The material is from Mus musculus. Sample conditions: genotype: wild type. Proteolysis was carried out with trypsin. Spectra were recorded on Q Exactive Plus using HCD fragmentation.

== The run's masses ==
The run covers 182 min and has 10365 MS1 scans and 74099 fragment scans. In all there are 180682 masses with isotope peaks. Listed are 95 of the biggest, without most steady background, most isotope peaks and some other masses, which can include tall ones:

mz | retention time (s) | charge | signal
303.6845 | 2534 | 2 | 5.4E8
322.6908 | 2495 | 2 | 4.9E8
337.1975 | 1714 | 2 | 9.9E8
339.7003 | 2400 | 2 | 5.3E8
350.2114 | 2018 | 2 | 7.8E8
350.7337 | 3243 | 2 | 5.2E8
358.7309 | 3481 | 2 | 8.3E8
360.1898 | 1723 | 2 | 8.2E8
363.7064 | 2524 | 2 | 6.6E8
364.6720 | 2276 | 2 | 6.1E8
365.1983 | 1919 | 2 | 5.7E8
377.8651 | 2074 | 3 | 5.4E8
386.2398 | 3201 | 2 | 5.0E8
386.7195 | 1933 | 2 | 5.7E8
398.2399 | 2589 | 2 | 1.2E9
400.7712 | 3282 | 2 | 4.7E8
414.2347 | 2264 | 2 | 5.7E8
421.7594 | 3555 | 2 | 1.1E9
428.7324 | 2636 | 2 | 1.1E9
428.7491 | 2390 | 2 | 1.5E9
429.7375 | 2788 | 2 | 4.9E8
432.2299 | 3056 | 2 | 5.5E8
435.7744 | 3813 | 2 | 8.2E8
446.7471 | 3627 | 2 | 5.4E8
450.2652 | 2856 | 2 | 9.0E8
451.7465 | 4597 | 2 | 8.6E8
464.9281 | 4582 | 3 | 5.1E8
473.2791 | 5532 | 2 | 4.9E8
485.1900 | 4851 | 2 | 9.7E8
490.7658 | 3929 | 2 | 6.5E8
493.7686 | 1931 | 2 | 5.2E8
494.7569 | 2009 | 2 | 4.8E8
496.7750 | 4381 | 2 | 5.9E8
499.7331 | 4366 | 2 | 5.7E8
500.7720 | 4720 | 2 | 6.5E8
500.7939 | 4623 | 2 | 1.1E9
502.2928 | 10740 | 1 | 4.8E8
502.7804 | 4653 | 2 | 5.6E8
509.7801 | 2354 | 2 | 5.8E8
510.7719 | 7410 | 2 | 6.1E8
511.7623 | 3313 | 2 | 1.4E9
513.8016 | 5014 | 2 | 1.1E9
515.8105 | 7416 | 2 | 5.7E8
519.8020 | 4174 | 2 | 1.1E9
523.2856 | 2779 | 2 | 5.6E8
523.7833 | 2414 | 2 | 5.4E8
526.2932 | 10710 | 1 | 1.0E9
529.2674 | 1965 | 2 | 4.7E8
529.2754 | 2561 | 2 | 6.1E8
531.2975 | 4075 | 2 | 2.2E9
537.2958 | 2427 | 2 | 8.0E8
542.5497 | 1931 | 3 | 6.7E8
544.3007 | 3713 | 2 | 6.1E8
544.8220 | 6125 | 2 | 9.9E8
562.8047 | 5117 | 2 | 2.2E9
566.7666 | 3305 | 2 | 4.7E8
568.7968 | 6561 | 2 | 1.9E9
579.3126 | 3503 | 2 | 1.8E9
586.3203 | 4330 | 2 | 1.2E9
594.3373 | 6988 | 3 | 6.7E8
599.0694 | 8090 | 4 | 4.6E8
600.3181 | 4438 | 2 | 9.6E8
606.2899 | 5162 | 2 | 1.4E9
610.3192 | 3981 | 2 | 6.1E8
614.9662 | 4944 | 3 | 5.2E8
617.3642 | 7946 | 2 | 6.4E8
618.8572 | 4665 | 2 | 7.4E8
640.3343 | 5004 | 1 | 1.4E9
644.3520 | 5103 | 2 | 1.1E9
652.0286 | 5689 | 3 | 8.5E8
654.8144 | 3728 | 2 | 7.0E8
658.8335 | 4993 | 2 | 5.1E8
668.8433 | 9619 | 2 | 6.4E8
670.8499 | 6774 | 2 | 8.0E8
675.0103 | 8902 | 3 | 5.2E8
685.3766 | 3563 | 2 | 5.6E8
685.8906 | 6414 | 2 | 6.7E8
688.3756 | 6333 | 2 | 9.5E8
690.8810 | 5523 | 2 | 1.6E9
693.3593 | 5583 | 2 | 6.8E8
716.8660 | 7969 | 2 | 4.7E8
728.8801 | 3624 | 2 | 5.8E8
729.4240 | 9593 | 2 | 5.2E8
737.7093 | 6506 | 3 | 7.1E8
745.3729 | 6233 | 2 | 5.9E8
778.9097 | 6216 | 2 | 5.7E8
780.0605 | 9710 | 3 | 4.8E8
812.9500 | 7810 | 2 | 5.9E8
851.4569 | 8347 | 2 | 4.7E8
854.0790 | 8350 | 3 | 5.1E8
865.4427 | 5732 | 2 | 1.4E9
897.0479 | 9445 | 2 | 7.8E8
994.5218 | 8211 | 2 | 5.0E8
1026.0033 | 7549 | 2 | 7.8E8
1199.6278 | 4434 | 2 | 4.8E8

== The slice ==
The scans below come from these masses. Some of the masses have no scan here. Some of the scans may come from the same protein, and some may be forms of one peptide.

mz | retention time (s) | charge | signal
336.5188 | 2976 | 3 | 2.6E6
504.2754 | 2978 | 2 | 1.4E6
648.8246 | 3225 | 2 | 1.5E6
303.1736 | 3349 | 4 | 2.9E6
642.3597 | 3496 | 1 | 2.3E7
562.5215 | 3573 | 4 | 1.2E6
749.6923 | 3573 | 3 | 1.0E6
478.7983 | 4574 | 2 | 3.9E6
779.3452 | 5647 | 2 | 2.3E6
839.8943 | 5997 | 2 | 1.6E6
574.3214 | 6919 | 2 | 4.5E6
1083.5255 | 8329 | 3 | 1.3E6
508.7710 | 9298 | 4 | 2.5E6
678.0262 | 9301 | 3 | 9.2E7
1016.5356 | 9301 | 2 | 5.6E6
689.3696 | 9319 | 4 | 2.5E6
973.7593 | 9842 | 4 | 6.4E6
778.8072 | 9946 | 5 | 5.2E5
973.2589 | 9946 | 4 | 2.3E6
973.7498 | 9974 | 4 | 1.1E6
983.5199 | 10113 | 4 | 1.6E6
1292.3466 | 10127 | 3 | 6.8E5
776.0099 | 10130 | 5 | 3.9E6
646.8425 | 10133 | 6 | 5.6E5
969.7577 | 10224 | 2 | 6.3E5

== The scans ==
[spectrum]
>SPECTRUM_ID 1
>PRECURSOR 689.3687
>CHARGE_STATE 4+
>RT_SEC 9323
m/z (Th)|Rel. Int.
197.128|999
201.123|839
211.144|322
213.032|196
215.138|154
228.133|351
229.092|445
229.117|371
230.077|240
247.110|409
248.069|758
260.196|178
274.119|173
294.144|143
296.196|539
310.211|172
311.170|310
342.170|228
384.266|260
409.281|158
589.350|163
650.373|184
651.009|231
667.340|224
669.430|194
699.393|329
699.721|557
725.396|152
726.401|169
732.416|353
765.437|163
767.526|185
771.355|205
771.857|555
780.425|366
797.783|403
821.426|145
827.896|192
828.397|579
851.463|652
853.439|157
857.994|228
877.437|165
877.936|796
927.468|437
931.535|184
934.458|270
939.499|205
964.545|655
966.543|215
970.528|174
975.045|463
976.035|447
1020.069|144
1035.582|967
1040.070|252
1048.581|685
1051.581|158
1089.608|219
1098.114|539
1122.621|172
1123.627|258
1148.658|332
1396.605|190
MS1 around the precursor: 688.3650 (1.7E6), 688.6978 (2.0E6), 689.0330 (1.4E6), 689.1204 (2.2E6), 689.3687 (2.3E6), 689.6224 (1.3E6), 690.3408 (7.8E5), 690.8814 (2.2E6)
Match: SC[+57.0215]NPVVFSFYNYLRTHPLLIRR with an M+2 precursor (highly likely, 85%) or SC[+57.0215]N[+0.9840]PVVFSFYNYLRTHPLLIRR with an M+1 precursor (less likely, 5%)
Deamidation and a 13C precursor both add about 1 Da.
Peak labels (top candidate): 767.526 y_6, 384.266 y_6++, 857.994 y_13++, 931.535 y_14++, 975.045 y_15++, 650.373 y_15+++, 1048.581 y_16++, 699.393 y_16+++, 1098.114 y_17++, 732.416 y_17+++, 765.437 y_18+++, 797.783 y_19+++, 248.069 b_2, 966.543 y_15-NH3++, 1040.070 y_16-NH3++, 1089.608 y_17-NH3++, 296.196 PVV internal, 311.170 NPV internal

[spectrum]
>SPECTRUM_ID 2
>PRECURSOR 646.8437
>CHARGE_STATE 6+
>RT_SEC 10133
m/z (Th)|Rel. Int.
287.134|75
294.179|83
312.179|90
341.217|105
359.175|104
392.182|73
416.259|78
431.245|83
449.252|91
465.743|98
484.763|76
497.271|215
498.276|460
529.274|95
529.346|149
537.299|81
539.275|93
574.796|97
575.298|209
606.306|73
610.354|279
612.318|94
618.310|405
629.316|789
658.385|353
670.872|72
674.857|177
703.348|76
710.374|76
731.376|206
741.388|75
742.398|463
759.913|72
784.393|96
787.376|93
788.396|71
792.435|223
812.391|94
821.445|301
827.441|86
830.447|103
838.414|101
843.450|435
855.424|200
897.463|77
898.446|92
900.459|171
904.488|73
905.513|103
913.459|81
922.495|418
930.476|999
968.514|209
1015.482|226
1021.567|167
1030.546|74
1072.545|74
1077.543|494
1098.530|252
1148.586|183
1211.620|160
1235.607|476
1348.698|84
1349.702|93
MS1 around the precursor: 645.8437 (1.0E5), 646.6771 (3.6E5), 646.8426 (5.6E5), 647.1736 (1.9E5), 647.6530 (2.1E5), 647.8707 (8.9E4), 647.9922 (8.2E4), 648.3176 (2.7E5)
Match: FSPLTANLMNLLAENGRLGNTQGIISAFSTIMSVHR with an M+2 precursor (more likely than not, 75%) or FSPLTANLMNLLAEN[+0.9840]GRLGNTQGIISAFSTIMSVHR with an M+1 precursor (less likely, 10%)
Deamidation and a 13C precursor both add about 1 Da.
Peak labels (top candidate): 312.179 y_2, 498.276 y_4, 629.316 y_5, 742.398 y_6, 843.450 y_7, 930.476 y_8, 465.743 y_8++, 1077.543 y_9, 539.275 y_9++, 1148.586 y_10, 574.796 y_10++, 1235.607 y_11, 618.310 y_11++, 1348.698 y_12, 674.857 y_12++, 759.913 y_14++, 731.376 b_7, 913.459 y_8-NH3, 287.134 TAN internal, 341.217 NLL internal, 359.175 NLM internal, 497.271 PLTAN internal, 610.354 PLTANL internal, 575.298 y_10++ isotope, 1349.702 y_12 isotope

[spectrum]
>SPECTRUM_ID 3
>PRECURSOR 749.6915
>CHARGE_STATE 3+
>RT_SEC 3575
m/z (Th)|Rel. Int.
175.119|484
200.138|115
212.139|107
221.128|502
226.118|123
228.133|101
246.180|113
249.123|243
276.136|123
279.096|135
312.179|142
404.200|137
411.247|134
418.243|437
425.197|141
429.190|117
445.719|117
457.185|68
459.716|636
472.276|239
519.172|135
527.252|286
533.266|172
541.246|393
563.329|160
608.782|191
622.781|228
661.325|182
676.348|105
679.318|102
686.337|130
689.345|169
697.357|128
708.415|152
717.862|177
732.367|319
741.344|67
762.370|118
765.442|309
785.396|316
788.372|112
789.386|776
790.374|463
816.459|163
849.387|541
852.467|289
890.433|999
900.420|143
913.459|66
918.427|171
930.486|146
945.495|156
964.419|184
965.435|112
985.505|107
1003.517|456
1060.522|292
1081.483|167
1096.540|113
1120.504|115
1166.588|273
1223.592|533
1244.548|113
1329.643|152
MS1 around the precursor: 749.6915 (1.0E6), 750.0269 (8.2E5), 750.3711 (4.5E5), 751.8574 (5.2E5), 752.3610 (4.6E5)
Match: MTSHPVHQYYLTGAQDGSVR (almost certain, 99%)
Peak labels: 175.119 y_1, 418.243 y_4, 533.266 y_5, 661.325 y_6, 732.367 y_7, 789.386 y_8, 890.433 y_9, 445.719 y_9++, 1003.517 y_10, 1166.588 y_11, 1329.643 y_12, 457.185 b_4, 790.374 b_7, 918.427 b_8, 459.716 b_8++, 1081.483 b_9, 541.246 b_9++, 1244.548 b_10, 622.781 b_10++, 679.318 b_11++, 985.505 y_10-H2O, 900.420 b_8-H2O, 849.387 b_15-NH3++, 429.190 a_4, 762.370 a_7, 788.372 PVHQYY internal

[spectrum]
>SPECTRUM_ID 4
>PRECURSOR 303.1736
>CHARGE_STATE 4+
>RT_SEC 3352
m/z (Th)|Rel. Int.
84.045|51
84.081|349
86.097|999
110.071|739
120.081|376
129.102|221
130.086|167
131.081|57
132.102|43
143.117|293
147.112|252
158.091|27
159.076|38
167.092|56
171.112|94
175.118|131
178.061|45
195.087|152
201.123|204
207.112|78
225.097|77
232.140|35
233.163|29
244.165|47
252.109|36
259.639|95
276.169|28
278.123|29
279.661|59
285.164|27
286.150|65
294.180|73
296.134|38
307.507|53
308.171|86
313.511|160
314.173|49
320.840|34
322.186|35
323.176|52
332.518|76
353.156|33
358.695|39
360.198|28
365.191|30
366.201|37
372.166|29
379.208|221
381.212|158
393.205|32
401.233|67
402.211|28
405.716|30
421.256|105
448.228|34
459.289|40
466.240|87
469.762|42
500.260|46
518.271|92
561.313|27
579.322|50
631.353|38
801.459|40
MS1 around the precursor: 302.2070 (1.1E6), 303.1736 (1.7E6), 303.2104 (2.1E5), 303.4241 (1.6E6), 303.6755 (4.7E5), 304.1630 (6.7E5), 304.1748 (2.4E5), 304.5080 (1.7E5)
Match: LTGHGLIHSFK (almost certain, 99%)
Peak labels: 147.112 y_1, 294.180 y_2, 381.212 y_3, 518.271 y_4, 259.639 y_4++, 631.353 y_5, 801.459 y_7, 401.233 y_7++, 469.762 y_8++, 313.511 y_8+++, 332.518 y_9+++, 366.201 y_10+++, 466.240 b_5, 579.322 b_6, 129.102 y_1-H2O, 130.086 y_1-NH3, 276.169 y_2-H2O, 500.260 y_4-H2O, 448.228 b_5-H2O, 561.313 b_6-H2O, 244.165 a_3, 131.081 TG-CO internal, 143.117 GL-CO internal, 159.076 TG internal, 167.092 GH-CO internal, 171.112 GL internal, 195.087 GH internal, 225.097 HS internal, 252.109 GHG internal, 278.123 TGH-H2O internal, 296.134 TGH internal, 308.171 HGL internal, 353.156 TGHG internal, 365.191 GHGL internal, 372.166 HSF internal, 421.256 HGLI internal, 84.081 imm(K-NH3), 86.097 imm(L/I), 110.071 imm(H), 120.081 imm(F)

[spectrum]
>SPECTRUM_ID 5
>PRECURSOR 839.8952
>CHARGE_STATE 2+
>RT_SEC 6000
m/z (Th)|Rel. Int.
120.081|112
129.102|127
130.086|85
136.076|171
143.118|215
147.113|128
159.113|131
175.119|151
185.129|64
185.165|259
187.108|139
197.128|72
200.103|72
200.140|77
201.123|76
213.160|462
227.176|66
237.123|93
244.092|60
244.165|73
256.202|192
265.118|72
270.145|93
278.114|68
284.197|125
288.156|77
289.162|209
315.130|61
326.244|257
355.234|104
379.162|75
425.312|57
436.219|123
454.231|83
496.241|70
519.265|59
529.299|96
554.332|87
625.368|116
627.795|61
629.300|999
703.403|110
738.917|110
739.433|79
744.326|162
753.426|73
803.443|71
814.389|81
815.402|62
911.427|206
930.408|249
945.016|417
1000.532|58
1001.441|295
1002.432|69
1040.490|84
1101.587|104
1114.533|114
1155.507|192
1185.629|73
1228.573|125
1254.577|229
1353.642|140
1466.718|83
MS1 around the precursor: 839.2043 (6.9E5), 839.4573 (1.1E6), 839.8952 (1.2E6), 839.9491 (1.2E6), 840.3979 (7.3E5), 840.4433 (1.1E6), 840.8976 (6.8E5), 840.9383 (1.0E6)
Match: SVTYNLAWDPQDNR (almost certain, 99%)
Peak labels: 175.119 y_1, 289.162 y_2, 629.300 y_5, 744.326 y_6, 930.408 y_7, 1001.441 y_8, 1114.533 y_9, 1228.573 y_10, 187.108 b_2, 288.156 b_3, 270.145 b_3-H2O, 159.113 a_2, 379.162 TYN internal, 136.076 imm(Y)

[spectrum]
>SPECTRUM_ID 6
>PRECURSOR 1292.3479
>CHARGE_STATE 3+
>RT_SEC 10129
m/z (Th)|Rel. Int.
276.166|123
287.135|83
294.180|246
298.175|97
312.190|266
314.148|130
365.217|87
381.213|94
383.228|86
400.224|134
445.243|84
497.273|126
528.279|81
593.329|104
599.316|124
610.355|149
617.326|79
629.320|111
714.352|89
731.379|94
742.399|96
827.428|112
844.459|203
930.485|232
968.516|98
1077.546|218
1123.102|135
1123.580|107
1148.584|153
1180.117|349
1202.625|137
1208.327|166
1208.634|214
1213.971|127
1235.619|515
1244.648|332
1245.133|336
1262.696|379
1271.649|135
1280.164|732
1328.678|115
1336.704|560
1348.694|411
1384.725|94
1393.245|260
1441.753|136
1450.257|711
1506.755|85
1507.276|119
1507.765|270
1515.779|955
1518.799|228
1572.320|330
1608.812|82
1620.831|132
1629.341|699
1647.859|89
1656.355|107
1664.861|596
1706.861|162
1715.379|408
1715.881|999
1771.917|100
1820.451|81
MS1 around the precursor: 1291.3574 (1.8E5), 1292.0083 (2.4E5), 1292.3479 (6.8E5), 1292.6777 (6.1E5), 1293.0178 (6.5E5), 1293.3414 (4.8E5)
Match: FSPLTANLMNLLAENGRLGNTQGIISAFSTIMSVHR with an M+1 precursor (almost certain, 99%)
Peak labels: 629.320 y_5, 742.399 y_6, 930.485 y_8, 1077.546 y_9, 1148.584 y_10, 1235.619 y_11, 1348.694 y_12, 1518.799 y_14, 1123.102 y_21++, 1180.117 y_22++, 1244.648 y_23++, 1280.164 y_24++, 1336.704 y_25++, 1393.245 y_26++, 1450.257 y_27++, 1572.320 y_29++, 1629.341 y_30++, 1664.861 y_31++, 1715.379 y_32++, 1771.917 y_33++, 1820.451 y_34++, 1213.971 y_34+++, 445.243 b_4, 617.326 b_6, 731.379 b_7, 844.459 b_8, 1202.625 b_11, 1515.779 b_14, 1271.649 y_24-NH3++, 1384.725 y_26-NH3++, 1441.753 y_27-NH3++, 1506.755 y_28-H2O++, 1620.831 y_30-NH3++, 1656.355 y_31-NH3++, 1706.861 y_32-NH3++, 314.148 b_3-H2O, 528.279 b_5-H2O, 599.316 b_6-H2O, 714.352 b_7-NH3, 827.428 b_8-NH3, 1507.276 b_29-H2O++, 1507.765 b_29-NH3++, 287.135 TAN internal, 294.180 PLT-H2O internal, 298.175 SPL internal, 312.190 PLT internal, 383.228 PLTA internal, 497.273 PLTAN internal, 610.355 PLTANL internal, 1715.881 y_32++ isotope

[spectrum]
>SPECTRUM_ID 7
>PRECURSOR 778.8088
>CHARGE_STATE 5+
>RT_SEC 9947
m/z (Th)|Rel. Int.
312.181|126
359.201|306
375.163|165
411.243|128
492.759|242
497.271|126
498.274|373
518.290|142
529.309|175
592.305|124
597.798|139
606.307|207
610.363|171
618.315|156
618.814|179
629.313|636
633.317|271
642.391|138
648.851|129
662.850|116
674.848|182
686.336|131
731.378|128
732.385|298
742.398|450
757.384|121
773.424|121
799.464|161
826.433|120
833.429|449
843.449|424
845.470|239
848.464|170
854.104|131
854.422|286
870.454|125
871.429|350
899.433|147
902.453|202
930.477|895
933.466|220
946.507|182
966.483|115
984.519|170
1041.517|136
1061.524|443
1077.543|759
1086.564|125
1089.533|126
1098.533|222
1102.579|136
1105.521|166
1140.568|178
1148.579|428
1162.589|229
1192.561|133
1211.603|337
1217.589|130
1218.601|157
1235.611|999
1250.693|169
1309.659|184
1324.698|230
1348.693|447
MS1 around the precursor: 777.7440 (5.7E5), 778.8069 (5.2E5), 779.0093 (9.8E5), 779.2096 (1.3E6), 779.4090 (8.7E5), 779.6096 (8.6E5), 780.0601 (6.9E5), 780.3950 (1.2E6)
Match: FSPLTANLM[+15.9949]NLLAENGRLGNTQGIISAFSTIMSVHR (highly likely, 90%)
Peak labels: 411.243 y_3, 498.274 y_4, 629.313 y_5, 742.398 y_6, 843.449 y_7, 930.477 y_8, 1077.543 y_9, 1148.579 y_10, 1235.611 y_11, 618.315 y_11++, 1348.693 y_12, 674.848 y_12++, 1105.521 b_10, 1218.601 b_11, 1217.589 y_11-H2O, 826.433 b_8-H2O, 497.271 PLTAN internal, 618.814 y_11++ isotope

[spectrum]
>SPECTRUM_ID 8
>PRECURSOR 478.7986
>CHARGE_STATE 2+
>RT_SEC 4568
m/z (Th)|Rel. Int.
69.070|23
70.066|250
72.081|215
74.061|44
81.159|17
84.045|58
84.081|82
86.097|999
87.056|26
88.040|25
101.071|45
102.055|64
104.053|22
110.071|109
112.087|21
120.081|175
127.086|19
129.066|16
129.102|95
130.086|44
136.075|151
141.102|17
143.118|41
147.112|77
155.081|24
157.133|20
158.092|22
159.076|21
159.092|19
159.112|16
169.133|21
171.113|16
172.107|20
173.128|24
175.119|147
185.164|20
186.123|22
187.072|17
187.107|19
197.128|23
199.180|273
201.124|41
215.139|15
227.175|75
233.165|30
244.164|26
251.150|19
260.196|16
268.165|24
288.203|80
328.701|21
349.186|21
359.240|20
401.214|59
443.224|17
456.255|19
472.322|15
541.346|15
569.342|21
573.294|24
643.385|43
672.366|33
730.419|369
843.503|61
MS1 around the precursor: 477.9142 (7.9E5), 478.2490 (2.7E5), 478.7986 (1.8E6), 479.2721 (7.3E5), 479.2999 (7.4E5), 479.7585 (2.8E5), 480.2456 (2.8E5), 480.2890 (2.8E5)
Match: ILSGNLALR (almost certain, 99%)
Peak labels: 175.119 y_1, 288.203 y_2, 359.240 y_3, 472.322 y_4, 643.385 y_6, 730.419 y_7, 843.503 y_8, 227.175 b_2, 158.092 y_1-NH3, 569.342 y_5-NH3, 199.180 a_2, 173.128 LS-CO internal, 201.124 LS internal, 86.097 imm(L/I), 87.056 imm(N), 112.087 imm(R-NH3)

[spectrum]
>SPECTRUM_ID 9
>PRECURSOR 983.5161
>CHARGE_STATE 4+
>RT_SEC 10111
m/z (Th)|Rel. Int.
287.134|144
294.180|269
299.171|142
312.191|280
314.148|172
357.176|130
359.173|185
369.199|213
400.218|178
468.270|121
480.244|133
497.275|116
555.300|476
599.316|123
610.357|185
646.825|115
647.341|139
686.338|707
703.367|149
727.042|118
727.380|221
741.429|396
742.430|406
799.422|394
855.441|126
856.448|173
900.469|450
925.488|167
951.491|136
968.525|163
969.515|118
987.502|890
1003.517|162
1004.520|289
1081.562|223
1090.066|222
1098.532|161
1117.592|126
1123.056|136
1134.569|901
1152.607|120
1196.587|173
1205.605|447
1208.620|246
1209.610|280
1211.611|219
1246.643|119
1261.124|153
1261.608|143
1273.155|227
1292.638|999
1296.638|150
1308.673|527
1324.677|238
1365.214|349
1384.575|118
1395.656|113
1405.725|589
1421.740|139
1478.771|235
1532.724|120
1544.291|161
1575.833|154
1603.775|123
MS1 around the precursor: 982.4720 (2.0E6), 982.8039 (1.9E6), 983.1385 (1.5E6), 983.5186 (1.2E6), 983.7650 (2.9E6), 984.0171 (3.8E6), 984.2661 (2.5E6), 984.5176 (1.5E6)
Match: FSPLTANLMNLLAENGRLGNTQGIISAFSTIMSVH[+57.0215]R (more likely than not, 75%)
Peak labels: 369.199 y_2, 468.270 y_3, 555.300 y_4, 686.338 y_5, 799.422 y_6, 400.218 y_6++, 900.469 y_7, 987.502 y_8, 1134.569 y_9, 1205.605 y_10, 1292.638 y_11, 646.825 y_11++, 1405.725 y_12, 703.367 y_12++, 1575.833 y_14, 1208.620 y_22++, 1273.155 y_23++, 1308.673 y_24++, 1365.214 y_25++, 1421.740 y_26++, 1478.771 y_27++, 1544.291 y_28++, 314.148 b_3-H2O, 599.316 b_6-H2O, 969.515 b_18-H2O++, 287.134 TAN internal, 294.180 PLT-H2O internal, 299.171 ANL internal, 312.191 PLT internal, 359.173 NLM internal, 497.275 PLTAN internal, 610.357 PLTANL internal

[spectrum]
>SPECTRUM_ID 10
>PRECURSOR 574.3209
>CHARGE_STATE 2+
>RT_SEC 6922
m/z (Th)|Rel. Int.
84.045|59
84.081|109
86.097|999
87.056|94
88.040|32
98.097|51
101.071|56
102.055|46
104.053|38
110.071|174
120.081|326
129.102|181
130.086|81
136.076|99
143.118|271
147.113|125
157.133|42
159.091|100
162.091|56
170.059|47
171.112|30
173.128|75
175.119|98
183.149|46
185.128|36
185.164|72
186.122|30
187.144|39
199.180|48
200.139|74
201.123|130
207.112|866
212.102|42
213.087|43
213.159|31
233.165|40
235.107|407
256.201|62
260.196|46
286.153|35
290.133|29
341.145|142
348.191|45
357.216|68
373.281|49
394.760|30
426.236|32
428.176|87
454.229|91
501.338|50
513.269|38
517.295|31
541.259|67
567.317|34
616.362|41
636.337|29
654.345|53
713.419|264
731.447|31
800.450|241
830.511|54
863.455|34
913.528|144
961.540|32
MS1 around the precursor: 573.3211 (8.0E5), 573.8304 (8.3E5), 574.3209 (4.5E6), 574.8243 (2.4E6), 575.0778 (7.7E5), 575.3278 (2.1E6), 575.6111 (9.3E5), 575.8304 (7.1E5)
Match: SFLSPN[+0.9840]QILK (highly likely, 95%)
Peak labels: 147.113 y_1, 260.196 y_2, 373.281 y_3, 501.338 y_4, 616.362 y_5, 713.419 y_6, 357.216 y_6++, 800.450 y_7, 913.528 y_8, 235.107 b_2, 348.191 b_3, 129.102 y_1-H2O, 130.086 y_1-NH3, 207.112 a_2, 173.128 LS-CO internal, 201.123 LS internal, 213.087 PN[+0.9840] internal, 341.145 PN[+0.9840]Q internal, 428.176 SPN[+0.9840]Q internal, 454.229 PN[+0.9840]QI internal, 84.045 imm(Q-NH3), 84.081 imm(K-NH3), 86.097 imm(L/I), 101.071 imm(Q), 120.081 imm(F)

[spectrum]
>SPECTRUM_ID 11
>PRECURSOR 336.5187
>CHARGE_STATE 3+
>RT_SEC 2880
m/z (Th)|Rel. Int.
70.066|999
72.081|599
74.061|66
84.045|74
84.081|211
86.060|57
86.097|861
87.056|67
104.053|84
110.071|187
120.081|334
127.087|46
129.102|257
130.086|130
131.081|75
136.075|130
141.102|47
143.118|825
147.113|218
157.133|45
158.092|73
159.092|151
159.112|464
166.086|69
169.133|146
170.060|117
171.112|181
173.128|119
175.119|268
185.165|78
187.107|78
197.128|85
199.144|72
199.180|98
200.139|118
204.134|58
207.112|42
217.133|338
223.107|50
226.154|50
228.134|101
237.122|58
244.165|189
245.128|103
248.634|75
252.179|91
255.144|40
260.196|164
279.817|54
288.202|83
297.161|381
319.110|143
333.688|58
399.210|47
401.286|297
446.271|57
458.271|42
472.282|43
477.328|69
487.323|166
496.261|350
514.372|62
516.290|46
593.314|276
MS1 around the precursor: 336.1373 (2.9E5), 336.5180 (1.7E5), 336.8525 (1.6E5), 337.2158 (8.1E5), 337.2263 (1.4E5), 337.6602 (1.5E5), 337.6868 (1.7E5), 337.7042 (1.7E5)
Match: AVPFPPSHR (almost certain, 99%)
Peak labels: 175.119 y_1, 399.210 y_3, 496.261 y_4, 248.634 y_4++, 593.314 y_5, 297.161 y_5++, 279.817 y_7+++, 171.112 b_2, 158.092 y_1-NH3, 143.118 a_2, 169.133 VP-CO internal, 197.128 VP internal, 217.133 PF-CO internal, 245.128 PF internal, 70.066 imm(P), 72.081 imm(V), 110.071 imm(H), 120.081 imm(F)

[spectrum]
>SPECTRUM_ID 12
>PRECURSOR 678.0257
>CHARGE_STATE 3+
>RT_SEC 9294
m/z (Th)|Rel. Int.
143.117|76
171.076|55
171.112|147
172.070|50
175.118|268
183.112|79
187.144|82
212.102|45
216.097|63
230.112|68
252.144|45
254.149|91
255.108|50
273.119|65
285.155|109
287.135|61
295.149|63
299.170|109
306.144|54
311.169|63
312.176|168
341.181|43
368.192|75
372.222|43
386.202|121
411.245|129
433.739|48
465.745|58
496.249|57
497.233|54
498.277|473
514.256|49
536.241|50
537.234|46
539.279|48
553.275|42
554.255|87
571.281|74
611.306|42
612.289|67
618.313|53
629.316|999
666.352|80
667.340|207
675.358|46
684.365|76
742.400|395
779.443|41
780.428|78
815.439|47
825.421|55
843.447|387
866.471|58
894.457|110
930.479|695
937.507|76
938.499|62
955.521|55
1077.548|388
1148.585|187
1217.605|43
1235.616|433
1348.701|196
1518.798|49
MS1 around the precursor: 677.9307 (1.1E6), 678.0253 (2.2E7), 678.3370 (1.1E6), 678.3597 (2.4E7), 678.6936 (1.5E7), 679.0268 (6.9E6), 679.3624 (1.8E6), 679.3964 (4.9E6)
Relative to scan 7, the neutral mass is about 1857.95 Da lighter. Shared peaks include that scan's y_6, y_7, y_8, y_9, y_10, y_11, y_11++ and y_12.
Match: LGNTQGIISAFSTIMSVHR (almost certain, 99%)
Peak labels: 175.118 y_1, 312.176 y_2, 411.245 y_3, 498.277 y_4, 629.316 y_5, 742.400 y_6, 843.447 y_7, 930.479 y_8, 465.745 y_8++, 1077.548 y_9, 539.279 y_9++, 1148.585 y_10, 1235.616 y_11, 618.313 y_11++, 1348.701 y_12, 1518.798 y_14, 171.112 b_2, 285.155 b_3, 386.202 b_4, 514.256 b_5, 571.281 b_6, 684.365 b_7, 955.521 b_10, 295.149 y_2-NH3, 611.306 y_5-H2O, 612.289 y_5-NH3, 1217.605 y_11-H2O, 368.192 b_4-H2O, 496.249 b_5-H2O, 497.233 b_5-NH3, 553.275 b_6-H2O, 554.255 b_6-NH3, 666.352 b_7-H2O, 667.340 b_7-NH3, 779.443 b_8-H2O, 780.428 b_8-NH3, 866.471 b_9-H2O, 937.507 b_10-H2O, 938.499 b_10-NH3, 143.117 a_2, 172.070 GN internal, 212.102 TQ-H2O internal, 216.097 NT internal, 230.112 TQ internal, 255.108 GNT-H2O internal, 273.119 GNT internal, 287.135 TQG internal, 299.170 QGI internal, 306.144 SAF internal

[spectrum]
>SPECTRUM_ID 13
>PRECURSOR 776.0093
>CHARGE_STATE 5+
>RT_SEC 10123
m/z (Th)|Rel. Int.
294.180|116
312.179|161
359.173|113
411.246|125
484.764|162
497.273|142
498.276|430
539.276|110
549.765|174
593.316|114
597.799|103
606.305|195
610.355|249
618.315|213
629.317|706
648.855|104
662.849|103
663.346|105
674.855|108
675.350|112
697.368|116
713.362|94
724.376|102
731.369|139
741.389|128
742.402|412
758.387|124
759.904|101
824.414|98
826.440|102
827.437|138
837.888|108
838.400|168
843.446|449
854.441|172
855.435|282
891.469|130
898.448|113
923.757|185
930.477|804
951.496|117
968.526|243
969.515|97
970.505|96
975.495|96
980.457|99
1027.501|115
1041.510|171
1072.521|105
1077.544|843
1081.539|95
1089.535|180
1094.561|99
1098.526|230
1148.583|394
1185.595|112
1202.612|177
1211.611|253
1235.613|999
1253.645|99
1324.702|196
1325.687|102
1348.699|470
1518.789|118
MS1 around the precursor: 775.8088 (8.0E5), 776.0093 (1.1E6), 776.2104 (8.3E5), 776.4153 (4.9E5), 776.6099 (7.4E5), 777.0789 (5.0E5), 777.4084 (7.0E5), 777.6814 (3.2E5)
Match: FSPLTANLMNLLAENGRLGNTQGIISAFSTIMSVHR with an M+2 precursor (more likely than not, 70%) or FSPLTANLMNLLAEN[+0.9840]GRLGNTQGIISAFSTIMSVHR with an M+1 precursor (less likely, 15%)
Deamidation and a 13C precursor both add about 1 Da.
Peak labels (top candidate): 312.179 y_2, 411.246 y_3, 498.276 y_4, 629.317 y_5, 742.402 y_6, 843.446 y_7, 930.477 y_8, 1077.544 y_9, 539.276 y_9++, 1148.583 y_10, 1235.613 y_11, 618.315 y_11++, 1348.699 y_12, 674.855 y_12++, 1518.789 y_14, 759.904 y_14++, 891.469 y_25+++, 731.369 b_7, 975.495 b_9, 1089.535 b_10, 1202.612 b_11, 713.362 b_7-H2O, 826.440 b_8-H2O, 1185.595 b_11-NH3, 969.515 b_18-H2O++, 359.173 NLM internal, 497.273 PLTAN internal, 610.355 PLTANL internal, 827.437 b_8-H2O isotope

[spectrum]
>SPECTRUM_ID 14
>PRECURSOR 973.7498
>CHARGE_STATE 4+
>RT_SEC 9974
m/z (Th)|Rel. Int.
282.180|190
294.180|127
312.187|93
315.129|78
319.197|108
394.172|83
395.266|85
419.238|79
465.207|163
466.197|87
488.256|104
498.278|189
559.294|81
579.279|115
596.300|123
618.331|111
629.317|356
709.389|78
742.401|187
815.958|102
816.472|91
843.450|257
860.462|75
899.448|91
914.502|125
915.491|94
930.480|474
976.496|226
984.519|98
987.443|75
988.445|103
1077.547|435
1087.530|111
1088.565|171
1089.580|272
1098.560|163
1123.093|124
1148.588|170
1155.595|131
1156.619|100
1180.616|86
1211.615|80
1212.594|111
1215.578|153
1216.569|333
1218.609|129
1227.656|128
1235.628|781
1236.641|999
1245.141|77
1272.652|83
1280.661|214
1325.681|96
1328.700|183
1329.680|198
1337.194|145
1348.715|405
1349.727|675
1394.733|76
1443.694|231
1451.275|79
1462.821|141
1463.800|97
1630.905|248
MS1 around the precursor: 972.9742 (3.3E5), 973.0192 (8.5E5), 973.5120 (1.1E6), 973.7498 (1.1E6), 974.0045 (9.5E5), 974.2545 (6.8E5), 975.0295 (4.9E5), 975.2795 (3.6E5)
Match: FSPLTANLM[+15.9949]NLLAEN[+0.9840]GRLGNTQGIISAFSTIMSVHR with an M+1 precursor (highly likely, 90%)
Peak labels: 498.278 y_4, 629.317 y_5, 742.401 y_6, 843.450 y_7, 930.480 y_8, 1077.547 y_9, 1148.588 y_10, 1235.628 y_11, 1348.715 y_12, 1123.093 y_21++, 1180.616 y_22++, 1245.141 y_23++, 1280.661 y_24++, 1337.194 y_25++, 1218.609 b_11, 1328.700 b_25++, 1236.641 y_23-NH3++, 1087.530 b_10-H2O, 488.256 LM[+15.9949]NL internal, 1349.727 y_12 isotope

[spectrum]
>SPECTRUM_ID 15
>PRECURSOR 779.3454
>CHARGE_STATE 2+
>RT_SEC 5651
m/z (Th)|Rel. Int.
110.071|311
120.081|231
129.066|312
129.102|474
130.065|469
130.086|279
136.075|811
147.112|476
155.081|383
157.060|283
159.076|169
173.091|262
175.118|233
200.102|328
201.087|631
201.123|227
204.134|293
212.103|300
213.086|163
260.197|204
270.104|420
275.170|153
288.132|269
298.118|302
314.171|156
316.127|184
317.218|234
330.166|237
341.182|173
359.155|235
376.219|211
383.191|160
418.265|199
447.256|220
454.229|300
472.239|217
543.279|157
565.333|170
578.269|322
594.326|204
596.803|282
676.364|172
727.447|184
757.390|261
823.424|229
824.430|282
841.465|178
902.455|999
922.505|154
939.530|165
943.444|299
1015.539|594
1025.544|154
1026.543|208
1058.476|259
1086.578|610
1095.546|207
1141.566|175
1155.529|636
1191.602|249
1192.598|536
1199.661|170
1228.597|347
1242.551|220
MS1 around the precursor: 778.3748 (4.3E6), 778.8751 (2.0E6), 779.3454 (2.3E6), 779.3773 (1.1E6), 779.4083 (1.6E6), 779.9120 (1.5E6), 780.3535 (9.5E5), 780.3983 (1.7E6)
Match: EWSPDGEYFATAGK (almost certain, 99%)
Peak labels: 147.112 y_1, 204.134 y_2, 275.170 y_3, 376.219 y_4, 447.256 y_5, 594.326 y_6, 757.390 y_7, 943.444 y_9, 1058.476 y_10, 1155.529 y_11, 578.269 y_11++, 1242.551 y_12, 316.127 b_2, 129.102 y_1-H2O, 130.086 y_1-NH3, 298.118 b_2-H2O, 288.132 a_2, 120.081 imm(F), 136.075 imm(Y)

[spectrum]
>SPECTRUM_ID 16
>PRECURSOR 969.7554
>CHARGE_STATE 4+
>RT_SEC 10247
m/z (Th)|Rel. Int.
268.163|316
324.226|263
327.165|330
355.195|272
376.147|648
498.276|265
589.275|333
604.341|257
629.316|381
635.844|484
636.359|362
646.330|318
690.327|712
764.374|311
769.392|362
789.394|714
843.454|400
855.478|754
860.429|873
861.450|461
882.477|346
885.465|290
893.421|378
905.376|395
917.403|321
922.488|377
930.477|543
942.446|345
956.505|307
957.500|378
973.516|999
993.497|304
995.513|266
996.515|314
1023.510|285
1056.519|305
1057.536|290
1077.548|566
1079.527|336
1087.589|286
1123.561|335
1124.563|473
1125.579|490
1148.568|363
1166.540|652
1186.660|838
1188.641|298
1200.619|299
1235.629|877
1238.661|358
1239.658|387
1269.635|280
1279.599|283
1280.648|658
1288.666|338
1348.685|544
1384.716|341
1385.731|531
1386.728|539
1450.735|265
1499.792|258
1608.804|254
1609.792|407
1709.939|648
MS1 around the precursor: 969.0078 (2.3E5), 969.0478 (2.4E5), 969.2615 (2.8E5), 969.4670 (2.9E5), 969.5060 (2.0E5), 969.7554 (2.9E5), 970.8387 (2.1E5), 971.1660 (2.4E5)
Match: FSPLTANLMNLLAEN[+0.9840]GRLGNTQGIISAFSTIMSVHR with an M+1 precursor (more likely than not, 65%) or FSPLTANLMNLLAENGRLGN[+0.9840]TQGIISAFSTIMSVHR with an M+1 precursor (less likely, 15%)
Peak labels (top candidate): 498.276 y_4, 629.316 y_5, 843.454 y_7, 930.477 y_8, 1077.548 y_9, 1148.568 y_10, 1235.629 y_11, 1348.685 y_12, 1280.648 y_24++, 1450.735 y_27++, 1386.728 b_13, 922.488 b_17++, 1384.716 y_26-H2O++, 957.500 b_9-H2O

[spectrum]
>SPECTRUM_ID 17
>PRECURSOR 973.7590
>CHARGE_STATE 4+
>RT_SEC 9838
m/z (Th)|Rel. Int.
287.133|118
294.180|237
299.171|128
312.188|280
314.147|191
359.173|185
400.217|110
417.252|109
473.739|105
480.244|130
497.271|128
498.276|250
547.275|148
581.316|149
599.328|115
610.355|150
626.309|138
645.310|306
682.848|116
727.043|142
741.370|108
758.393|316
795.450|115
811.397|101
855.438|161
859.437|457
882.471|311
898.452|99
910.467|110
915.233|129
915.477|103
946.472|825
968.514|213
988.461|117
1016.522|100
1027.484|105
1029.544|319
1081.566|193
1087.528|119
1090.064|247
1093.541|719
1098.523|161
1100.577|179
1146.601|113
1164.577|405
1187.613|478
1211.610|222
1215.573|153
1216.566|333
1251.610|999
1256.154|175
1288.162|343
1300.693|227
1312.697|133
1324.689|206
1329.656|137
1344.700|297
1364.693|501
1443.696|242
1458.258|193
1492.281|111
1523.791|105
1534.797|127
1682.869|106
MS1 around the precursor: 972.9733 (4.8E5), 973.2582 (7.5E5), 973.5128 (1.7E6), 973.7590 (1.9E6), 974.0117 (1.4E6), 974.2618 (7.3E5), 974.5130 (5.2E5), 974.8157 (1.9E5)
Match: FSPLTANLMNLLAENGRLGNTQGIISAFSTIM[+15.9949]SVHR with an M+2 precursor (highly likely, 85%)
Peak labels: 498.276 y_4, 645.310 y_5, 758.393 y_6, 859.437 y_7, 946.472 y_8, 473.739 y_8++, 1093.541 y_9, 547.275 y_9++, 1164.577 y_10, 1251.610 y_11, 626.309 y_11++, 1364.693 y_12, 682.848 y_12++, 1534.797 y_14, 1288.162 y_24++, 1344.700 y_25++, 1458.258 y_27++, 1523.791 y_28++, 581.316 y_5-CH4SO, 741.370 y_6-NH3, 882.471 y_8-CH4SO, 1029.544 y_9-CH4SO, 1100.577 y_10-CH4SO, 1187.613 y_11-CH4SO, 1300.693 y_12-CH4SO, 1256.154 y_24-CH4SO++, 1312.697 y_25-CH4SO++, 314.147 b_3-H2O, 287.133 TAN internal, 294.180 PLT-H2O internal, 299.171 ANL internal, 312.188 PLT internal, 359.173 NLM internal, 400.217 LTAN internal, 497.271 PLTAN internal, 610.355 PLTANL internal

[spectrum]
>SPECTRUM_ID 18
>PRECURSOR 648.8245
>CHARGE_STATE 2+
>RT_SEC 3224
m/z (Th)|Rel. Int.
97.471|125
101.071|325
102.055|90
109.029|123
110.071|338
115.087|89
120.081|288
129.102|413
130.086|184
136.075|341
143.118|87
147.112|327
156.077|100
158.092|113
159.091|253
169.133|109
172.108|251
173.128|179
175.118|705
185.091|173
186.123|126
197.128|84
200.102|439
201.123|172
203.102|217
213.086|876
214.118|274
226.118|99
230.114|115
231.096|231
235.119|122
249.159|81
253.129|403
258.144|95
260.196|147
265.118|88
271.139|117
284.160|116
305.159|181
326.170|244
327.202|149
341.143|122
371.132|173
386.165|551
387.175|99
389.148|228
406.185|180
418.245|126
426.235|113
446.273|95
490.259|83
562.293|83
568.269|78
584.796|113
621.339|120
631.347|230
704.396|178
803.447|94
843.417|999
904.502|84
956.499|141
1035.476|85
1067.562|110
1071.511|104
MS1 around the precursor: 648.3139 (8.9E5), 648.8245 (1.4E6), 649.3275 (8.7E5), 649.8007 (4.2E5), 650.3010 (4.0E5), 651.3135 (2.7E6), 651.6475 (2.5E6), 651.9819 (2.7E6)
Match: GAPDLPVNQEEK (highly likely, 90%)
Peak labels: 147.112 y_1, 843.417 y_7, 956.499 y_8, 584.796 y_10++, 226.118 b_3, 341.143 b_4, 129.102 y_1-H2O, 130.086 y_1-NH3, 258.144 y_2-H2O, 101.071 a_2, 102.055 imm(E)

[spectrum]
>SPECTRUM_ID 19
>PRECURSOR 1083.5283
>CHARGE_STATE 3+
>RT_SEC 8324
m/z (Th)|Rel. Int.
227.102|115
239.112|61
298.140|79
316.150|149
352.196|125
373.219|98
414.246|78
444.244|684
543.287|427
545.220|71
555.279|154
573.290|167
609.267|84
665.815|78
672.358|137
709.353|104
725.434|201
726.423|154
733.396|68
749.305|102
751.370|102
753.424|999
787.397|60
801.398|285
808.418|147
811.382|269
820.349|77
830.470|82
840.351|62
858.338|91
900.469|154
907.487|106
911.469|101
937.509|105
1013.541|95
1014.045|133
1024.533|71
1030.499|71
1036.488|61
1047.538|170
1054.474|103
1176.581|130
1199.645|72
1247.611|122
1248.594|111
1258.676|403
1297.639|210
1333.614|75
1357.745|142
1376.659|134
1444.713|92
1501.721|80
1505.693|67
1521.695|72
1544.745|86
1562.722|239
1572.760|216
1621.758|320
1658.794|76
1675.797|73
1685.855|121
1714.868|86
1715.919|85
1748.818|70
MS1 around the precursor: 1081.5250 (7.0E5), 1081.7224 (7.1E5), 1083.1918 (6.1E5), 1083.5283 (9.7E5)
Match: no reliable match

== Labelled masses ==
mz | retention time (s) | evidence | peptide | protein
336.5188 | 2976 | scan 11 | AVPFPPSHR | Ppp3ca
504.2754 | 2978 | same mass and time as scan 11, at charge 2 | AVPFPPSHR | Ppp3ca
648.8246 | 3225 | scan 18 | GAPDLPVNQEEK | Cracdl
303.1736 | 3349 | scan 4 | LTGHGLIHSFK | Dmxl2
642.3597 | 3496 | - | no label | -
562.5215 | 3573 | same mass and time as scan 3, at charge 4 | MTSHPVHQYYLTGAQDGSVR | Dmxl2
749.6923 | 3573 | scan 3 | MTSHPVHQYYLTGAQDGSVR | Dmxl2
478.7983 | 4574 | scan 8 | ILSGNLALR | Tmem177
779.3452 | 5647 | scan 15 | EWSPDGEYFATAGK | Dmxl2
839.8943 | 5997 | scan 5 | SVTYNLAWDPQDNR | Dmxl2
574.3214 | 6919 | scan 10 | SFLSPN[+0.9840]QILK | Atp5po
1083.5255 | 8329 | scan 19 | no label | -
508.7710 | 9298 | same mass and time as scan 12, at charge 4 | LGNTQGIISAFSTIMSVHR | Atp5po
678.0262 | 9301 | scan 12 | LGNTQGIISAFSTIMSVHR | Atp5po
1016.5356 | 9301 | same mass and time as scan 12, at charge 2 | LGNTQGIISAFSTIMSVHR | Atp5po
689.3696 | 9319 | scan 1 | SC[+57.0215]NPVVFSFYNYLRTHPLLIRR with an M+2 precursor | Dmxl2
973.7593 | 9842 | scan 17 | FSPLTANLMNLLAENGRLGNTQGIISAFSTIM[+15.9949]SVHR with an M+2 precursor | Atp5po
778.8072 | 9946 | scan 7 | FSPLTANLM[+15.9949]NLLAENGRLGNTQGIISAFSTIMSVHR | Atp5po
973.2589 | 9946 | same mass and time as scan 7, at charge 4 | FSPLTANLM[+15.9949]NLLAENGRLGNTQGIISAFSTIMSVHR | Atp5po
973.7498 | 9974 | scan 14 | FSPLTANLM[+15.9949]NLLAEN[+0.9840]GRLGNTQGIISAFSTIMSVHR with an M+1 precursor | Atp5po
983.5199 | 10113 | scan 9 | FSPLTANLMNLLAENGRLGNTQGIISAFSTIMSVH[+57.0215]R (uncertain) | Atp5po, if the peptide is right
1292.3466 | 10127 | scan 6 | FSPLTANLMNLLAENGRLGNTQGIISAFSTIMSVHR with an M+1 precursor | Atp5po
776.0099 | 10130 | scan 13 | FSPLTANLMNLLAENGRLGNTQGIISAFSTIMSVHR with an M+2 precursor (uncertain) | Atp5po
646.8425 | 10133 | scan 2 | FSPLTANLMNLLAENGRLGNTQGIISAFSTIMSVHR with an M+2 precursor (uncertain) | Atp5po
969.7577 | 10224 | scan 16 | FSPLTANLMNLLAEN[+0.9840]GRLGNTQGIISAFSTIMSVHR with an M+1 precursor (uncertain) | Atp5po, if the peptide is right

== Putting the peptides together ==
- Scans 1, 3, 4, 5 and 15: 5 peptides of DmX-like protein 2 (Dmxl2, Q8BPN8). These scans cover residues 111-124, 176-189, 1831-1852, 2765-2784 and 2967-2977 of its 3032 residues.
- Scans 2, 6, 7, 10, 12, 13, 14 and 17: 3 peptides of ATP synthase peripheral stalk subunit OSCP, mitochondrial (Atp5po, Q9DB20). These scans cover residues 101-136 and 163-172 of its 213 residues. Scans 9 and 16 may belong here too.